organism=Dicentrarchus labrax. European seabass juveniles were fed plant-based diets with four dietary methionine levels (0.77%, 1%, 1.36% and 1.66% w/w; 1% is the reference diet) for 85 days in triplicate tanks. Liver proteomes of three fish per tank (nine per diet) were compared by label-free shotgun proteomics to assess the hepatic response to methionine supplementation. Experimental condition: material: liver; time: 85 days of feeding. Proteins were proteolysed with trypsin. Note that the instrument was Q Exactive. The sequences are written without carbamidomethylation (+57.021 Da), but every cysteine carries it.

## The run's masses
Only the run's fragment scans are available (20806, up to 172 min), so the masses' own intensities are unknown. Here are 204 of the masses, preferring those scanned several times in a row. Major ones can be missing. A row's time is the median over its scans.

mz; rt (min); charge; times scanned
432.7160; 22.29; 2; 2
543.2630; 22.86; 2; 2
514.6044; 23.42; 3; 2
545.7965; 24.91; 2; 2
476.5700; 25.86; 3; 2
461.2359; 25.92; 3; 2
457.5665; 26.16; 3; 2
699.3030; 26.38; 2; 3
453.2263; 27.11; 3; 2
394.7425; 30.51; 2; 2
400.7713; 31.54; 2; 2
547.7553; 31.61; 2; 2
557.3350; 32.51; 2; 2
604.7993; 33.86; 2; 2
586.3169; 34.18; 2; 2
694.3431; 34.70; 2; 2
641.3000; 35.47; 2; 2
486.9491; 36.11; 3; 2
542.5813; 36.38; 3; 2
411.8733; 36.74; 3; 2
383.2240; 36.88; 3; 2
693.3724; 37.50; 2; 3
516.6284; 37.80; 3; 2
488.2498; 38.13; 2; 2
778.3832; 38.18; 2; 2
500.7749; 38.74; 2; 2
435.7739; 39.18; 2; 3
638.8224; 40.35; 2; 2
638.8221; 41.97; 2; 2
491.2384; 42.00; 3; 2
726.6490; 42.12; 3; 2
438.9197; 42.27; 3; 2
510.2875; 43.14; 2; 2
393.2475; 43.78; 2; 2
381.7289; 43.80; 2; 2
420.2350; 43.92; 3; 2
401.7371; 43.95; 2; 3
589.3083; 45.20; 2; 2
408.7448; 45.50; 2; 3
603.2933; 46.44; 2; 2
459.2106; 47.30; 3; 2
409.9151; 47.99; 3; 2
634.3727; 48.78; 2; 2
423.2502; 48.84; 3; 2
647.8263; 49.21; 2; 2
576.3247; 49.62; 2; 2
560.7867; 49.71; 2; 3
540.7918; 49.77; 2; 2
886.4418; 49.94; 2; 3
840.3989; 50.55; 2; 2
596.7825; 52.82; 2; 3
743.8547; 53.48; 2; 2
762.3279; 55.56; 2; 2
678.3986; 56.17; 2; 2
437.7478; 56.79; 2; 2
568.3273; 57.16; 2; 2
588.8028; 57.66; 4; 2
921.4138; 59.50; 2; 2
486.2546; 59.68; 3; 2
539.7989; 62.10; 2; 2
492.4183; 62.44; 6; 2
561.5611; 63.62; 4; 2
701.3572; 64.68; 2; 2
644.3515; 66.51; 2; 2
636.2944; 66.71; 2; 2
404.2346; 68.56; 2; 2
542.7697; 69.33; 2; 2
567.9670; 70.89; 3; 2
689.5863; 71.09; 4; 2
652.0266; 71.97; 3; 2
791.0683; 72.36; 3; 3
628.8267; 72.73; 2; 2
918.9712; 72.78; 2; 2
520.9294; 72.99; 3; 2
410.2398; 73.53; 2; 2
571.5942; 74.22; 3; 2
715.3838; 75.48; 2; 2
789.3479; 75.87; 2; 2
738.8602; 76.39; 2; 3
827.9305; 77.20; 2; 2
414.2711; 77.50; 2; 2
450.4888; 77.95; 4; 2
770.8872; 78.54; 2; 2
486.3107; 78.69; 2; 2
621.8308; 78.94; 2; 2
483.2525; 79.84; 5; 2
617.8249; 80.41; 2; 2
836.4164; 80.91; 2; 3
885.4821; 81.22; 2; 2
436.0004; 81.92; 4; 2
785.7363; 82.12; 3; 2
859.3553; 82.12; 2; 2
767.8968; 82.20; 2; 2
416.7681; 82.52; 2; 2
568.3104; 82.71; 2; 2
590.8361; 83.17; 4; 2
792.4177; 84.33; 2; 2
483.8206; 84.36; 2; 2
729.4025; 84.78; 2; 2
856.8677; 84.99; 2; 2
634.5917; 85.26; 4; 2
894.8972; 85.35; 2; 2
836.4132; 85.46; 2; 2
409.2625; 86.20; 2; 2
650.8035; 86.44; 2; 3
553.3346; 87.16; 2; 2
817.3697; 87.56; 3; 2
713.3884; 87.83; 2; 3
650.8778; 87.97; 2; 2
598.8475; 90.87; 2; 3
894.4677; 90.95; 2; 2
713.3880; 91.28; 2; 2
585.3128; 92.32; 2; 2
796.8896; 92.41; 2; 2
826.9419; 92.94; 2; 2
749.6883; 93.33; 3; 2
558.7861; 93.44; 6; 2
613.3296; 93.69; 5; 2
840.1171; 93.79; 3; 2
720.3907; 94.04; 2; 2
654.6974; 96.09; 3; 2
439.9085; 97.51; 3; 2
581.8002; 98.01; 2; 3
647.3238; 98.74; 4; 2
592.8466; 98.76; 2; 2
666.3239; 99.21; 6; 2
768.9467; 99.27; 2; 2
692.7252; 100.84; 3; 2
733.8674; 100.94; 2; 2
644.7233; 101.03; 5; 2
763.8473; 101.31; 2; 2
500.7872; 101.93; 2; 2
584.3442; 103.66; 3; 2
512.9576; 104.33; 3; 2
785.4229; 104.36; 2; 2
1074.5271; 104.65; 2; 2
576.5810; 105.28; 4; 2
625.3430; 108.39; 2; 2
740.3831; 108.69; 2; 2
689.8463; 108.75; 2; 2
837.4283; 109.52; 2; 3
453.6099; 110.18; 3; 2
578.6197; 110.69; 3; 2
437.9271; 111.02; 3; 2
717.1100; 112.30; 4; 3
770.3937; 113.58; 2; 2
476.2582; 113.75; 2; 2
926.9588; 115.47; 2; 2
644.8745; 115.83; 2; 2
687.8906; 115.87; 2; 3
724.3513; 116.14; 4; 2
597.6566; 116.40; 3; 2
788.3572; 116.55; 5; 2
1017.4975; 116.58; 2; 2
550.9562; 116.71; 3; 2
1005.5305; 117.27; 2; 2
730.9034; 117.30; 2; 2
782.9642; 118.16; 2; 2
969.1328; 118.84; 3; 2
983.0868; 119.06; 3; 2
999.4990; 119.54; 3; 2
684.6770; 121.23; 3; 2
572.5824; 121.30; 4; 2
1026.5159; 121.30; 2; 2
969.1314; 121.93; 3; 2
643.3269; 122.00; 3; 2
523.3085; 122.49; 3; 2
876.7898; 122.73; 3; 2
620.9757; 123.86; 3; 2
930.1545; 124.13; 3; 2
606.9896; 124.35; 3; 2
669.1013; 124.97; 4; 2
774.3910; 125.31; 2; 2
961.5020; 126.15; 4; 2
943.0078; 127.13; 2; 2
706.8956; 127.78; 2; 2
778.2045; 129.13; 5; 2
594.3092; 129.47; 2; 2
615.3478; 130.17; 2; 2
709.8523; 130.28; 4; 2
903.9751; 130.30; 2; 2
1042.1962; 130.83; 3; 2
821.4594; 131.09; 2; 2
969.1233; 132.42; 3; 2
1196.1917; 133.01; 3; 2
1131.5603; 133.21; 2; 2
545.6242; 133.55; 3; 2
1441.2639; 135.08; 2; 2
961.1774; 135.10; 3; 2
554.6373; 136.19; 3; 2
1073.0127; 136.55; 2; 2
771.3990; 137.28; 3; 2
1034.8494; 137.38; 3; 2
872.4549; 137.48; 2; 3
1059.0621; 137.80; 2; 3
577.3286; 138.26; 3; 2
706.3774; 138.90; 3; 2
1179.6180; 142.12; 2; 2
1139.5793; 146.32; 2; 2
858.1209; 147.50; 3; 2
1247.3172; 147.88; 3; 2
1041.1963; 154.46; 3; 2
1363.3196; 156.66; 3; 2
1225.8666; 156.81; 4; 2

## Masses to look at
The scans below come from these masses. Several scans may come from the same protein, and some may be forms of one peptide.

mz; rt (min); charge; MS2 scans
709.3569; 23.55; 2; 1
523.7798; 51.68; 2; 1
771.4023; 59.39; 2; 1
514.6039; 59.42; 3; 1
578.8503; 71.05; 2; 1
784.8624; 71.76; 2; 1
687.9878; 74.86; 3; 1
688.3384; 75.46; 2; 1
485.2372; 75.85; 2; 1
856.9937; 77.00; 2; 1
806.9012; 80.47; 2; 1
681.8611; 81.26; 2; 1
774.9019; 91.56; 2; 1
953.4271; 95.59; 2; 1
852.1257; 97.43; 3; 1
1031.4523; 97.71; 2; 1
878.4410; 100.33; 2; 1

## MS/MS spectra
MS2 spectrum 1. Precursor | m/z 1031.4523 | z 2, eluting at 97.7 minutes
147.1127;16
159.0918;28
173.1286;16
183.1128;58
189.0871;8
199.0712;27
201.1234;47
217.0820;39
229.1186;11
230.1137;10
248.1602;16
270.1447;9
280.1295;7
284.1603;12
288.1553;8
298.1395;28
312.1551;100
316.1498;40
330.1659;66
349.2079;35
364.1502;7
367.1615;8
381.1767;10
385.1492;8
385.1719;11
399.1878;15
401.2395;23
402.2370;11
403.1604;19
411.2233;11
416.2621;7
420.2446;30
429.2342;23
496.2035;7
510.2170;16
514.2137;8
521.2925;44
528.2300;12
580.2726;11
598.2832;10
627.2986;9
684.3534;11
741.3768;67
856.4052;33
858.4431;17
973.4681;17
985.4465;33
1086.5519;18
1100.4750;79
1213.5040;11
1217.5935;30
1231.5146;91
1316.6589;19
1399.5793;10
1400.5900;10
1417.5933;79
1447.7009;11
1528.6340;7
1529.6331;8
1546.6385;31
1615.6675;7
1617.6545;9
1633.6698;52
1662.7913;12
Assignment: LSEVSEWMDEDGYTATTK (very strong, 99%)
Annotated peaks: y1 = 147.1127, Imm-W = 159.0918, a2 = 173.1286, b2-H2O = 183.1128, int. SE-CO = 189.0871, int. SE-H2O = 199.0712, b2 = 201.1234, int. SE = 217.0820, int. EV = 229.1186, y2 = 248.1602, int. SEV-H2O = 298.1395, b3-H2O = 312.1551, int. SEV = 316.1498, b3 = 330.1659, y3 = 349.2079, int. SEW-H2O = 385.1492, a4 = 401.2395, y4-H2O = 402.2370, int. SEW = 403.1604, b4-H2O = 411.2233, y4 = 420.2446, b4 = 429.2342, y5 = 521.2925, b6-H2O = 627.2986, y6 = 684.3534, y7 = 741.3768, y8 = 856.4052, y9 = 985.4465, y10 = 1100.4750, y11-H2O = 1213.5040, y11 = 1231.5146, y12-H2O = 1399.5793, y12-H2O+i = 1400.5900, y12 = 1417.5933, y13-H2O = 1528.6340, y13-H2O+i = 1529.6331, y13 = 1546.6385, y14-H2O = 1615.6675, y14 = 1633.6698

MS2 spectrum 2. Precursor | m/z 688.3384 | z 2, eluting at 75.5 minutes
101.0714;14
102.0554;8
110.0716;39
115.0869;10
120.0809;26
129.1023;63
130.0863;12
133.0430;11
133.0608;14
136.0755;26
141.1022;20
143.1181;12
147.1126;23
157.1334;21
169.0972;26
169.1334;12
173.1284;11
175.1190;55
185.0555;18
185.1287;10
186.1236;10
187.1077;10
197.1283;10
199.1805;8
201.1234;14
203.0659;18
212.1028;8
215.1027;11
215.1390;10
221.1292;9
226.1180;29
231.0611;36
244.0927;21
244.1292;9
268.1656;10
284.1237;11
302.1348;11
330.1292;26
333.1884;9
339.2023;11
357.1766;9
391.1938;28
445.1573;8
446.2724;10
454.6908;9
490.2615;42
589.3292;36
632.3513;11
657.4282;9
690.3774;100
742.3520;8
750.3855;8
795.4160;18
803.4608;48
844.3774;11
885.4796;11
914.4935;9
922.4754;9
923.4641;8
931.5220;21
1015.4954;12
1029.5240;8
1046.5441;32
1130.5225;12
Assignment: DDVDQLTVVTDR (very strong, 99%)
Annotated peaks: Imm-Q = 101.0714, int. TV-CO = 173.1284, y1 = 175.1190, int. DV-CO = 187.1077, int. LT-H2O = 197.1283, int. TV = 201.1234, a2 = 203.0659, int. DV = 215.1027, int. LT = 215.1390, b2 = 231.0611, int. DQ = 244.0927, a3 = 302.1348, b3 = 330.1292, int. DQL = 357.1766, y3 = 391.1938, b4 = 445.1573, y4 = 490.2615, y5 = 589.3292, y6 = 690.3774, y7 = 803.4608, y8-NH3 = 914.4935, y8 = 931.5220, y9-NH3 = 1029.5240, y9 = 1046.5441

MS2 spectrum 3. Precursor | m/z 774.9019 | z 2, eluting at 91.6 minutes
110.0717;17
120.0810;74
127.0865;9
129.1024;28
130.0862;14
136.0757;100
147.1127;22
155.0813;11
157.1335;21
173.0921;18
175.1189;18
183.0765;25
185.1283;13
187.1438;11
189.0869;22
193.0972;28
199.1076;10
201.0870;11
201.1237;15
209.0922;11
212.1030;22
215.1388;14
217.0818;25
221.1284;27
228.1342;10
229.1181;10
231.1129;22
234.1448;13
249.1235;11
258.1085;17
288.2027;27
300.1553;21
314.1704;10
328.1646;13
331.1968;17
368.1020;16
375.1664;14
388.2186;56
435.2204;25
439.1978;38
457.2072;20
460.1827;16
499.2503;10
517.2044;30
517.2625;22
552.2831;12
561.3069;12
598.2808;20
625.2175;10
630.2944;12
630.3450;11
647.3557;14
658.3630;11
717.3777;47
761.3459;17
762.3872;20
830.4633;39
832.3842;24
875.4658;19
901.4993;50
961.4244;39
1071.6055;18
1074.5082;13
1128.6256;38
Assignment: EAGYGGLALSIEGPSK (very strong, 99%)
Annotated peaks: int. GP-CO = 127.0865, y1-H2O = 129.1024, y1-NH3 = 130.0862, Imm-Y = 136.0757, y1 = 147.1127, int. GP = 155.0813, int. LA-CO = 157.1335, a2 = 173.0921, b2-H2O = 183.0765, int. LA = 185.1283, b2 = 201.0870, int. LS = 201.1237, int. GGL = 228.1342, y2 = 234.1448, b3 = 258.1085, int. IEG = 300.1553, y3-NH3 = 314.1704, y3 = 331.1968, y4 = 388.2186, b5-H2O = 460.1827, y5-H2O = 499.2503, b6-H2O = 517.2044, y5 = 517.2625, b7-H2O = 630.2944, y6 = 630.3450, y7 = 717.3777, y8 = 830.4633, y9 = 901.4993, y11 = 1071.6055, y12 = 1128.6256

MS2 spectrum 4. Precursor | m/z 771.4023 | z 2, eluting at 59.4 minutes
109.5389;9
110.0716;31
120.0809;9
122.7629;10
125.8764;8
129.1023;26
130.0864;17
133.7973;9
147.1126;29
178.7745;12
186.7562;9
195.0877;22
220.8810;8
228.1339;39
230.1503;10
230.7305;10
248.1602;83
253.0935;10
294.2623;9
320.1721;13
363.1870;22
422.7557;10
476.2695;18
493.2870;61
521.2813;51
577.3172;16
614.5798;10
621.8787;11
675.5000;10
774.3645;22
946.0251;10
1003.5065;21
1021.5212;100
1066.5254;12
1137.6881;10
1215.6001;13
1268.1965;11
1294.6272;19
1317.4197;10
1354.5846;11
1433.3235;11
Assignment: GGLVGHPAEFTIDTK (very strong, 99%)
Annotated peaks: Imm-H = 110.0716, Imm-F = 120.0809, y1-H2O = 129.1023, y1-NH3 = 130.0864, y1 = 147.1126, int. GH = 195.0877, b3 = 228.1339, y2-H2O = 230.1503, y2 = 248.1602, y3 = 363.1870, y4 = 476.2695, a6 = 493.2870, b6 = 521.2813, y5 = 577.3172, y9-H2O = 1003.5065, y9 = 1021.5212, b11 = 1066.5254, y11 = 1215.6001, b13 = 1294.6272

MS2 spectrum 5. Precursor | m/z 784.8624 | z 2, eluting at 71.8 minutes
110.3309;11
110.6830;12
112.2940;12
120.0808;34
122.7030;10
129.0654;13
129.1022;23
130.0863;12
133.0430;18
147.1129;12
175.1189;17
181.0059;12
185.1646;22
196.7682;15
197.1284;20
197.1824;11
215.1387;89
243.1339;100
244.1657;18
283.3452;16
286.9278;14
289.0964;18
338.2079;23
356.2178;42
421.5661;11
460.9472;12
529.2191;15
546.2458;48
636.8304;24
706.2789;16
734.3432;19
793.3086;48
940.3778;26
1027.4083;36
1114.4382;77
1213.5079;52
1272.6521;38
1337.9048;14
Assignment: EIIVSSFSCPNCR (very strong, 99%)
Annotated peaks: Imm-F = 120.0808, Imm-C(cam) = 133.0430, y1 = 175.1189, a2 = 215.1387, b2 = 243.1339, b3-H2O = 338.2079, b3 = 356.2178, y4-NH3 = 529.2191, y4 = 546.2458, y5 = 706.2789, y6 = 793.3086, y7 = 940.3778, y8 = 1027.4083, y9 = 1114.4382, y10 = 1213.5079

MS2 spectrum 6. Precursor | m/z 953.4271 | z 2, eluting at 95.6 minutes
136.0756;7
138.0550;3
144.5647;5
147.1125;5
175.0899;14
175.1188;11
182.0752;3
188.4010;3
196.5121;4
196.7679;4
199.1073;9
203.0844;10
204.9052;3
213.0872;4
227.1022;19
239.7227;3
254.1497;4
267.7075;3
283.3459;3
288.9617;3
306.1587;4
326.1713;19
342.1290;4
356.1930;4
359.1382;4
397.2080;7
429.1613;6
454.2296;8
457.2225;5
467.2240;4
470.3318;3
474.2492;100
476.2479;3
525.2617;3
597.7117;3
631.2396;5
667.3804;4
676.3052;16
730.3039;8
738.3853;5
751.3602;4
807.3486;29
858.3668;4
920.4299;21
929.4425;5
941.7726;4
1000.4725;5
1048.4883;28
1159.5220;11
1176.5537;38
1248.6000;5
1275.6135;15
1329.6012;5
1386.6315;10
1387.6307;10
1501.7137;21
Assignment: AMSDPEVQQIMSDPAMR (very strong, 99%)
Annotated peaks: a2 = 175.0899, y1 = 175.1188, int. PE-CO = 199.1073, b2 = 203.0844, int. DP = 213.0872, int. PE = 227.1022, y2 = 306.1587, int. PEV = 326.1713, int. DPE = 342.1290, int. VQQ = 356.1930, int. SDPE = 429.1613, int. PEVQ = 454.2296, y4-NH3 = 457.2225, y4 = 474.2492, b6 = 631.2396, y6 = 676.3052, b7 = 730.3039, y13^2 = 751.3602, y7 = 807.3486, b8 = 858.3668, y8 = 920.4299, y9 = 1048.4883, y10-NH3 = 1159.5220, y10 = 1176.5537, y11 = 1275.6135, y12-NH3 = 1387.6307, y13 = 1501.7137

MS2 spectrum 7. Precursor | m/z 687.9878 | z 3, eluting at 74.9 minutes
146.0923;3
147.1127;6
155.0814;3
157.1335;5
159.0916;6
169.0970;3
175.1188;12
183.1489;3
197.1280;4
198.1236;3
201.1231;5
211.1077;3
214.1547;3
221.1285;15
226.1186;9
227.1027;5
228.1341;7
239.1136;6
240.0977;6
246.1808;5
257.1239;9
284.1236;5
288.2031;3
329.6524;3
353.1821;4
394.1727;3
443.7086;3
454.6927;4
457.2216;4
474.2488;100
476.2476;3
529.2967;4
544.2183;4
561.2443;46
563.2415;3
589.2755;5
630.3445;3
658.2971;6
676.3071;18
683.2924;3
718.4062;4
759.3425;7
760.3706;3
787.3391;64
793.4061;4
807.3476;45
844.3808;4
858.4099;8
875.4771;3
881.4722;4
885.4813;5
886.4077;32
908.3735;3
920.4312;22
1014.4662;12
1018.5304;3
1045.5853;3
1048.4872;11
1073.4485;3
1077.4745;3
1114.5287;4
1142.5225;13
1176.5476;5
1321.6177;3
Relative to scan 6, this peptide measures about 156.10 Da heavier. Shared peaks include scan 6's y1, y4, y6, y7, y8, y9 and y10. Shifted by that mass: scan 6's b6 to 787.3391 (b7 here), b7 to 886.4077 (b8 here), b8 to 1014.4662 (b9 here).
Assignment: RAMSDPEVQQIMSDPAMR (very strong, 99%)
Annotated peaks: int. PA = 169.0970, y1 = 175.1188, int. PE = 227.1027, int. VQ = 228.1341, int. QQ = 257.1239, int. DPA = 284.1236, b6^2 = 329.6524, b7^2 = 394.1727, b8^2 = 443.7086, y4-NH3 = 457.2216, y4 = 474.2488, b5-NH3 = 544.2183, b5 = 561.2443, y5 = 589.2755, b6 = 658.2971, y6 = 676.3071, a7 = 759.3425, b7 = 787.3391, y7 = 807.3476, a8 = 858.4099, b8 = 886.4077, y8 = 920.4312, b9 = 1014.4662, y9 = 1048.4872, a10 = 1114.5287, b10 = 1142.5225, y10 = 1176.5476

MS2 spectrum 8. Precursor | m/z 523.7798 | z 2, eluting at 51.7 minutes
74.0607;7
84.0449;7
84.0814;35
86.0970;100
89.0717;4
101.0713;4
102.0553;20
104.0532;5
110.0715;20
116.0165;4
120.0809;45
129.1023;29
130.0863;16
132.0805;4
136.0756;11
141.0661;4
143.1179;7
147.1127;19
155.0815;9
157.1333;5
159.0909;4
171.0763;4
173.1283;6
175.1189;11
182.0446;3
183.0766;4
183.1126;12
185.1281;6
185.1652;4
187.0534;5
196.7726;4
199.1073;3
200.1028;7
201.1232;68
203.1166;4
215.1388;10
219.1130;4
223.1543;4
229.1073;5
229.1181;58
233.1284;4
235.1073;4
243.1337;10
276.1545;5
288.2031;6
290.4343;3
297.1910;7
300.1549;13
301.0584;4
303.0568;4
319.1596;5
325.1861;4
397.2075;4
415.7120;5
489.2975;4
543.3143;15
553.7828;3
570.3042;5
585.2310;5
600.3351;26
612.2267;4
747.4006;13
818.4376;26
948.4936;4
Assignment: VEAFGPGLEK (very strong, 99%)
Annotated peaks: Imm-E-H2O = 84.0449, Imm-K-NH3 = 84.0814, Imm-L/I = 86.0970, Imm-E = 102.0553, Imm-F = 120.0809, y1-H2O = 129.1023, y1-NH3 = 130.0863, y1 = 147.1127, int. GP = 155.0815, a2 = 201.1232, int. LE-CO = 215.1388, int. AF = 219.1130, b2 = 229.1181, int. LE = 243.1337, y2 = 276.1545, b3 = 300.1549, int. GPGL = 325.1861, int. PGLE = 397.2075, y5 = 543.3143, y6 = 600.3351, y7 = 747.4006, y8 = 818.4376

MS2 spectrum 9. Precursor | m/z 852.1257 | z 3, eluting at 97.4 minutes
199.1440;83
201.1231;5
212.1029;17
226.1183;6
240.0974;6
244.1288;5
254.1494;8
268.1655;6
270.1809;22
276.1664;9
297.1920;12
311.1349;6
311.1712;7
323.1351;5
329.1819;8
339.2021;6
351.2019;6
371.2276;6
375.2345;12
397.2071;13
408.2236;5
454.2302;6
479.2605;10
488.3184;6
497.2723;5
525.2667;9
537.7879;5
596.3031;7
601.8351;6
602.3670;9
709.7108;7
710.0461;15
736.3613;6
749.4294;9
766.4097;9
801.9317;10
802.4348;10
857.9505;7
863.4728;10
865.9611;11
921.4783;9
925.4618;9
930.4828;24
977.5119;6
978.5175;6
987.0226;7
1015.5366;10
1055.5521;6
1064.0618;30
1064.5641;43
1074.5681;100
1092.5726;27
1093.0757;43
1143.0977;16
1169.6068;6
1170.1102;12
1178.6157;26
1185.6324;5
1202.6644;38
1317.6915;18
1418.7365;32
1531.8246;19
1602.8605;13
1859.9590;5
Assignment: VVATGPGLEQALTDKPNNFNIVTR (very strong, 99%)
Annotated peaks: b2 = 199.1440, int. VT = 201.1231, int. PN = 212.1029, int. DK = 244.1288, int. PGL = 268.1655, b3 = 270.1809, y2 = 276.1664, int. VATG = 329.1819, b4 = 371.2276, y3 = 375.2345, int. PGLE = 397.2071, y4 = 488.3184, int. PGLEQ = 525.2667, y9^2 = 537.7879, int. PGLEQA = 596.3031, y10^2 = 601.8351, y5 = 602.3670, y6 = 749.4294, y13^2 = 766.4097, y14^2 = 801.9317, y14^2+i = 802.4348, y7 = 863.4728, y15^2 = 865.9611, y16-H2O^2 = 921.4783, y16^2 = 930.4828, y8 = 977.5119, y17-NH3^2 = 978.5175, y17^2 = 987.0226, y18^2 = 1015.5366, y19-NH3^2 = 1055.5521, y19^2 = 1064.0618, y19^2+i = 1064.5641, y9 = 1074.5681, y20^2 = 1092.5726, y20^2+i = 1093.0757, y21^2 = 1143.0977, y22-H2O^2 = 1169.6068, y22-NH3^2 = 1170.1102, y22^2 = 1178.6157, y10-NH3 = 1185.6324, y10 = 1202.6644, y11 = 1317.6915, y12 = 1418.7365, y13 = 1531.8246, y14 = 1602.8605, y16 = 1859.9590

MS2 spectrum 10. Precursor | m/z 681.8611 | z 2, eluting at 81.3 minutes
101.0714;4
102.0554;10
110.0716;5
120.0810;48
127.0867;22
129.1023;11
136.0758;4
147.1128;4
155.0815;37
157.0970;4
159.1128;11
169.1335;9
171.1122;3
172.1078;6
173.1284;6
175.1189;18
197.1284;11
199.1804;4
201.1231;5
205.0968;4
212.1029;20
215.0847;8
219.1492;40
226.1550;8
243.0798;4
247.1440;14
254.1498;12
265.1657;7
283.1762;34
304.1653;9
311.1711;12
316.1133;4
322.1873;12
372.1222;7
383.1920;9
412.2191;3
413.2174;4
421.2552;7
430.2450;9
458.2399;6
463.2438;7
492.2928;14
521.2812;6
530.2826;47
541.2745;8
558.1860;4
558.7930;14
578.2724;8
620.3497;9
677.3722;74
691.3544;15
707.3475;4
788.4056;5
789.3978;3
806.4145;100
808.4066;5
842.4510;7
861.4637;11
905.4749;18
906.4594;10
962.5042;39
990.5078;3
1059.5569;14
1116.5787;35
Assignment: VFGPGVEGQAVFR (very strong, 99%)
Annotated peaks: Imm-Q = 101.0714, Imm-E = 102.0554, Imm-F = 120.0810, int. GP-CO = 127.0867, int. GV-CO = 129.1023, int. GP = 155.0815, int. GV = 157.0970, int. AV = 171.1122, y1 = 175.1189, int. FG = 205.0968, int. GPG = 212.1029, a2 = 219.1492, b2 = 247.1440, int. PGV = 254.1498, b3 = 304.1653, int. GPGV = 311.1711, y2 = 322.1873, int. PGVE = 383.1920, y3 = 421.2552, a5 = 430.2450, b5 = 458.2399, y4 = 492.2928, y10-H2O^2 = 521.2812, y10^2 = 530.2826, y11^2 = 558.7930, y5 = 620.3497, y6 = 677.3722, y7-H2O = 788.4056, y7 = 806.4145, y8 = 905.4749, y9 = 962.5042, y10 = 1059.5569, y11 = 1116.5787

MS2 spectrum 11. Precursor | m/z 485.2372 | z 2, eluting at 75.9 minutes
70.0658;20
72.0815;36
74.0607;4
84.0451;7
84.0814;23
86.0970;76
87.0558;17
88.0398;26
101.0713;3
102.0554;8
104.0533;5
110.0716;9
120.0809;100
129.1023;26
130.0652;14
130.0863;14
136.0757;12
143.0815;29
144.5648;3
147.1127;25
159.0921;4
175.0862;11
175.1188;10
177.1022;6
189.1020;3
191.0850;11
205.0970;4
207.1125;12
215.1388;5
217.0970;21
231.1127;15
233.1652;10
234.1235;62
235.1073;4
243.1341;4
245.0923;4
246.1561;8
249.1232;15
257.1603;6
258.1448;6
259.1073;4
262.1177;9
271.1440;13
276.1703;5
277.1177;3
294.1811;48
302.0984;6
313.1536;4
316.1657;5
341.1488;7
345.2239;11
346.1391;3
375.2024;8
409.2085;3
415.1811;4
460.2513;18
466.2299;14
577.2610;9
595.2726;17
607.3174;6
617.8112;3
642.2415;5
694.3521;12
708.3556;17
Assignment: NFLEGDFK (very strong, 99%)
Annotated peaks: Imm-E-H2O = 84.0451, Imm-K-NH3 = 84.0814, Imm-L/I = 86.0970, a1 = 87.0558, Imm-D = 88.0398, Imm-E = 102.0554, Imm-F = 120.0809, y1-H2O = 129.1023, y1-NH3 = 130.0863, y1 = 147.1127, int. LE-CO = 215.1388, a2 = 234.1235, int. LE = 243.1341, b2-NH3 = 245.0923, b2 = 262.1177, y2-H2O = 276.1703, y2 = 294.1811, int. EGD = 302.0984, b3 = 375.2024, y3 = 409.2085, int. LEGD = 415.1811, y4 = 466.2299, y5-H2O = 577.2610, y5 = 595.2726, y6 = 708.3556

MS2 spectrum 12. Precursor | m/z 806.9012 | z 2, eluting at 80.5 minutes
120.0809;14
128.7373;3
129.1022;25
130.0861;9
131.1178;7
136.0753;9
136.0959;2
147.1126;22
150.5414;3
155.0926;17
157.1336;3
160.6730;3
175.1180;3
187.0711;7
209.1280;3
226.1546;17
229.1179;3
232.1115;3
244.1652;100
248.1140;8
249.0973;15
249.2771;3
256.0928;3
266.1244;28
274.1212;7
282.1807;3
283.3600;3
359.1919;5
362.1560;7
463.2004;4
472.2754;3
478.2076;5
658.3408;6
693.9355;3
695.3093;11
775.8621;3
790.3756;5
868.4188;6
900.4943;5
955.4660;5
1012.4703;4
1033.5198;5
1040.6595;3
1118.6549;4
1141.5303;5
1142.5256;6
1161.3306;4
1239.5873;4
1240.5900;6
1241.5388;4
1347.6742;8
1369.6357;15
Assignment: HQNTVDLFGEIDPK (very strong, 99%)
Annotated peaks: Imm-F = 120.0809, y1-H2O = 129.1022, y1-NH3 = 130.0861, y1 = 147.1126, int. GE = 187.0711, y2-H2O = 226.1546, int. DL = 229.1179, y2 = 244.1652, b2-H2O = 248.1140, b2-NH3 = 249.0973, b2 = 266.1244, y3 = 359.1919, b3-H2O = 362.1560, b4-H2O = 463.2004, y4 = 472.2754, y6 = 658.3408, b6 = 695.3093, b7-H2O = 790.3756, b8 = 955.4660, y9 = 1033.5198, b10 = 1141.5303, b10+i = 1142.5256, y12 = 1347.6742, b12 = 1369.6357

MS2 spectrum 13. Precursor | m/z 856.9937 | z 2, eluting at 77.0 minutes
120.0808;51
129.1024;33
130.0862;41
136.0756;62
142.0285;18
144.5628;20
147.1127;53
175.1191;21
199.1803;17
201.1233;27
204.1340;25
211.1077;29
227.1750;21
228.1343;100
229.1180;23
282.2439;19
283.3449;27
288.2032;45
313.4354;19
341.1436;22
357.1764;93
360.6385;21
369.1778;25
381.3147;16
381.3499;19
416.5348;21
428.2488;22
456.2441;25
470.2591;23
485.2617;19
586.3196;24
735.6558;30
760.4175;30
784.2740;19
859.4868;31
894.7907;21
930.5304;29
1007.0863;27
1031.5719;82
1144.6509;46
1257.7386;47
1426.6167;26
Assignment: VQEVLLTAVGKEELGK (very strong, 99%)
Annotated peaks: y1-H2O = 129.1024, y1-NH3 = 130.0862, y1 = 147.1127, int. LL-CO = 199.1803, int. EV-CO = 201.1233, y2 = 204.1340, b2-NH3 = 211.1077, int. LL = 227.1750, b2 = 228.1343, int. EV = 229.1180, b3 = 357.1764, y4-H2O = 428.2488, b4 = 456.2441, int. QEVL = 470.2591, y7 = 760.4175, y8 = 859.4868, y9 = 930.5304, y10 = 1031.5719, y11 = 1144.6509, y12 = 1257.7386

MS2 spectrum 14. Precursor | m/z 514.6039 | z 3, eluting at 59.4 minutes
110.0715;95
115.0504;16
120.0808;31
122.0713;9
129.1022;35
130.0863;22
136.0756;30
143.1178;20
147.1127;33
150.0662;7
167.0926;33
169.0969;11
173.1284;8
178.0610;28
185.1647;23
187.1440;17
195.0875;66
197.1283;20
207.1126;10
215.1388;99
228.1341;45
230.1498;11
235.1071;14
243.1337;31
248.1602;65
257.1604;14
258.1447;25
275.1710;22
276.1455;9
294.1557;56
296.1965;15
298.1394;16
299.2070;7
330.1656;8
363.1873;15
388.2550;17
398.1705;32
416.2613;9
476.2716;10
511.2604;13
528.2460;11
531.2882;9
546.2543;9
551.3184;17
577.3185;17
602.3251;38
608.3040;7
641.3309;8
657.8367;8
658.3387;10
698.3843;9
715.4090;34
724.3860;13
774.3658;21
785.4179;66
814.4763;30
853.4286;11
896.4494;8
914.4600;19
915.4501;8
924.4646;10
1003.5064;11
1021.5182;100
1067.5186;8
Same neutral mass as scan 4, at another charge and at about the same time. Shared peaks include that scan's b3, y1, y2, y3, y4, y5 and y9.
Assignment: GGLVGHPAEFTIDTK (very strong, 99%)
Annotated peaks: Imm-H = 110.0715, b2 = 115.0504, Imm-F = 120.0808, y1-H2O = 129.1022, y1-NH3 = 130.0863, y1 = 147.1127, b3 = 228.1341, y2-H2O = 230.1498, y2 = 248.1602, int. VGH = 294.1557, int. PAE = 298.1394, y3 = 363.1873, y4 = 476.2716, y9^2 = 511.2604, int. PAEFT = 546.2543, y5 = 577.3185, y11^2 = 608.3040, y12^2 = 657.8367, y12^2+i = 658.3387, y6 = 724.3860, y7 = 853.4286, y8 = 924.4646, y9-H2O = 1003.5064, y9 = 1021.5182
Probable second peptide in the scan: LESFYIQK/2 at m/z 514.28, with b2 = 243.1337, y2 = 275.1710, b3 = 330.1656, y3 = 388.2550, y4 = 551.3184, y5 = 698.3843, y6 = 785.4179, y7 = 914.4600

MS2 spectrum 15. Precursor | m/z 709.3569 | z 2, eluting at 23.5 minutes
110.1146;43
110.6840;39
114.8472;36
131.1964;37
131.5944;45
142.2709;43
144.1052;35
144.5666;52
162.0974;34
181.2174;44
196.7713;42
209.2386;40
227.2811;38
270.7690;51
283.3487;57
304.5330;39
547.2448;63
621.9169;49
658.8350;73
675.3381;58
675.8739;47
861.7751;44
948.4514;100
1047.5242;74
Assignment: TPTAVCLKENER (strong, 90%)
Annotated peaks: y4 = 547.2448, y11^2 = 658.8350, y5 = 675.3381, y7 = 948.4514, y8 = 1047.5242

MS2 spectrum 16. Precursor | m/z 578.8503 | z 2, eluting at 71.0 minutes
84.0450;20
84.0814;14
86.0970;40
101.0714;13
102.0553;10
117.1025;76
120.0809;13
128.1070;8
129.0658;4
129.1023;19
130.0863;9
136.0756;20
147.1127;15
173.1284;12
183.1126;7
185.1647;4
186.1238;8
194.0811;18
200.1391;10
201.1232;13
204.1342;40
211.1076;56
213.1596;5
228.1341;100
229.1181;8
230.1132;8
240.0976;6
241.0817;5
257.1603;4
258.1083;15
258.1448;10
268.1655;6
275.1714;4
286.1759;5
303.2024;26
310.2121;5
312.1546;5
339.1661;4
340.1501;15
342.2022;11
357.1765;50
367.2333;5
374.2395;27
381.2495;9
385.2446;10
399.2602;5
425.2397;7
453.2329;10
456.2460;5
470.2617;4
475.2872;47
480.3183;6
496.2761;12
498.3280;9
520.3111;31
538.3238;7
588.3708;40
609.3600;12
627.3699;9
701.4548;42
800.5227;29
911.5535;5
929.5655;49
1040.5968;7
Against scan 13, the neutral mass is about 556.29 Da lighter. Recurring here: that scan's b2, b3, b4, y1 and y2. Shifted by that mass: that scan's y8 to 303.2024 (y3 here), y9 to 374.2395 (y4 here), y10 to 475.2872 (y5 here), y11 to 588.3708 (y6 here), y12 to 701.4548 (y7 here).
Assignment: VQEVLLTAVGK (very strong, 99%)
Annotated peaks: Imm-E-H2O = 84.0450, Imm-K-NH3 = 84.0814, Imm-L/I = 86.0970, Imm-Q = 101.0714, Imm-E = 102.0553, y1-H2O = 129.1023, y1-NH3 = 130.0863, y1 = 147.1127, int. VL-CO = 185.1647, y2-H2O = 186.1238, a2 = 200.1391, int. EV-CO = 201.1232, y2 = 204.1342, b2-NH3 = 211.1076, int. VL = 213.1596, b2 = 228.1341, int. EV = 229.1181, int. QE-CO = 230.1132, int. QE-H2O = 240.0976, int. QE = 258.1083, y3-NH3 = 286.1759, y3 = 303.2024, b3-H2O = 339.1661, b3-NH3 = 340.1501, int. EVL = 342.2022, b3 = 357.1765, y4 = 374.2395, int. LTAV = 385.2446, int. LLTA = 399.2602, b4 = 456.2460, int. QEVL = 470.2617, y5 = 475.2872, y10-H2O^2 = 520.3111, y6 = 588.3708, y7 = 701.4548, y8 = 800.5227, y9-H2O = 911.5535, y9 = 929.5655, y10-NH3 = 1040.5968

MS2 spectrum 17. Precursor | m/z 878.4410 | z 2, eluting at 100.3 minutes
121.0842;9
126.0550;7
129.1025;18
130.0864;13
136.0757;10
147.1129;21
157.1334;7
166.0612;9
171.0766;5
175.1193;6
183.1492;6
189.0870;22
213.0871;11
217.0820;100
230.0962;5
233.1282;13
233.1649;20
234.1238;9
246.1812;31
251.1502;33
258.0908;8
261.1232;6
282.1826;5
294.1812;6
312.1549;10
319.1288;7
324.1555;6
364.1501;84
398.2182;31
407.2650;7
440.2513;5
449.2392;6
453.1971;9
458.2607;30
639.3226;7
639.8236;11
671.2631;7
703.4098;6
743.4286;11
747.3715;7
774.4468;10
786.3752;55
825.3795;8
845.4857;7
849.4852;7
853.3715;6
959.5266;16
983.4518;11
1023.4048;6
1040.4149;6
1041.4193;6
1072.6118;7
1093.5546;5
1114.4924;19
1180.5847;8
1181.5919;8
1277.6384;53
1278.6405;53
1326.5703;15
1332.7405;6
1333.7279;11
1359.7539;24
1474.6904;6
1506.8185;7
Assignment: ALPPEEQMISAMPDVK (strong, 90%)
Annotated peaks: y1-H2O = 129.1025, y1-NH3 = 130.0864, y1 = 147.1129, a2 = 157.1334, y2 = 246.1812, b3 = 282.1826, y4-H2O = 440.2513, y4 = 458.2607, y7 = 747.3715, y14^2 = 786.3752, y13 = 1474.6904
Probable second peptide in the scan: IHFPLATYAPVISAEK/2 at m/z 878.99, with b2 = 251.1502, b3 = 398.2182, y7 = 743.4286, y13 = 1359.7539, y14 = 1506.8185

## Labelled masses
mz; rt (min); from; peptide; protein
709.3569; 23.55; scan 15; TPTAVCLKENER; hyou1
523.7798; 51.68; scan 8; VEAFGPGLEK; flnbl
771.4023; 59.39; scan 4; GGLVGHPAEFTIDTK; flnbl
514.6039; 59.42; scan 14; GGLVGHPAEFTIDTK; flnbl
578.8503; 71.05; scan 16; VQEVLLTAVGK; hyou1
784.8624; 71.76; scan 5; EIIVSSFSCPNCR; ZNF259
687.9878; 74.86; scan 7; RAMSDPEVQQIMSDPAMR; stip1
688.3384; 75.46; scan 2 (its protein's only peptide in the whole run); DDVDQLTVVTDR; Alpha-mannosidase (A0A8C4GJ94) (rests on one peptide)
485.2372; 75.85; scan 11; NFLEGDFK; Endophilin-B1 (A0A8C4IGU2)
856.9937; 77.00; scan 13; VQEVLLTAVGKEELGK; hyou1
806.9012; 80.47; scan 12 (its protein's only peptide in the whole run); HQNTVDLFGEIDPK; ptges3a (rests on one peptide)
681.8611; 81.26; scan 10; VFGPGVEGQAVFR; flnbl
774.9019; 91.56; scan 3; EAGYGGLALSIEGPSK; flnbl
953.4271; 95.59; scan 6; AMSDPEVQQIMSDPAMR; stip1
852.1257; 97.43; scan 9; VVATGPGLEQALTDKPNNFNIVTR; flnbl
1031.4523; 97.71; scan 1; LSEVSEWMDEDGYTATTK; hyou1
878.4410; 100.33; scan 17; ALPPEEQMISAMPDVK; ppm1g

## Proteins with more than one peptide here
- Scans 1, 13, 15 and 16: 4 peptides of Hypoxia up-regulated protein 1 (hyou1, A0A8C4DSY5). These scans cover residues 61-72, 383-398 and 757-774 of its 986 residues.
- Scans 3, 4, 8, 9, 10 and 14: 5 peptides of Filamin B (flnbl, A0A8C4ELE5). These scans cover residues 647-656, 1047-1061, 1240-1252, 1338-1361 and 2040-2055 of its 2615 residues.
- Scans 6 and 7: 2 peptides of Stress-induced-phosphoprotein 1 (stip1, A0A8C4I188). These scans cover residues 511-528 of its 566 residues.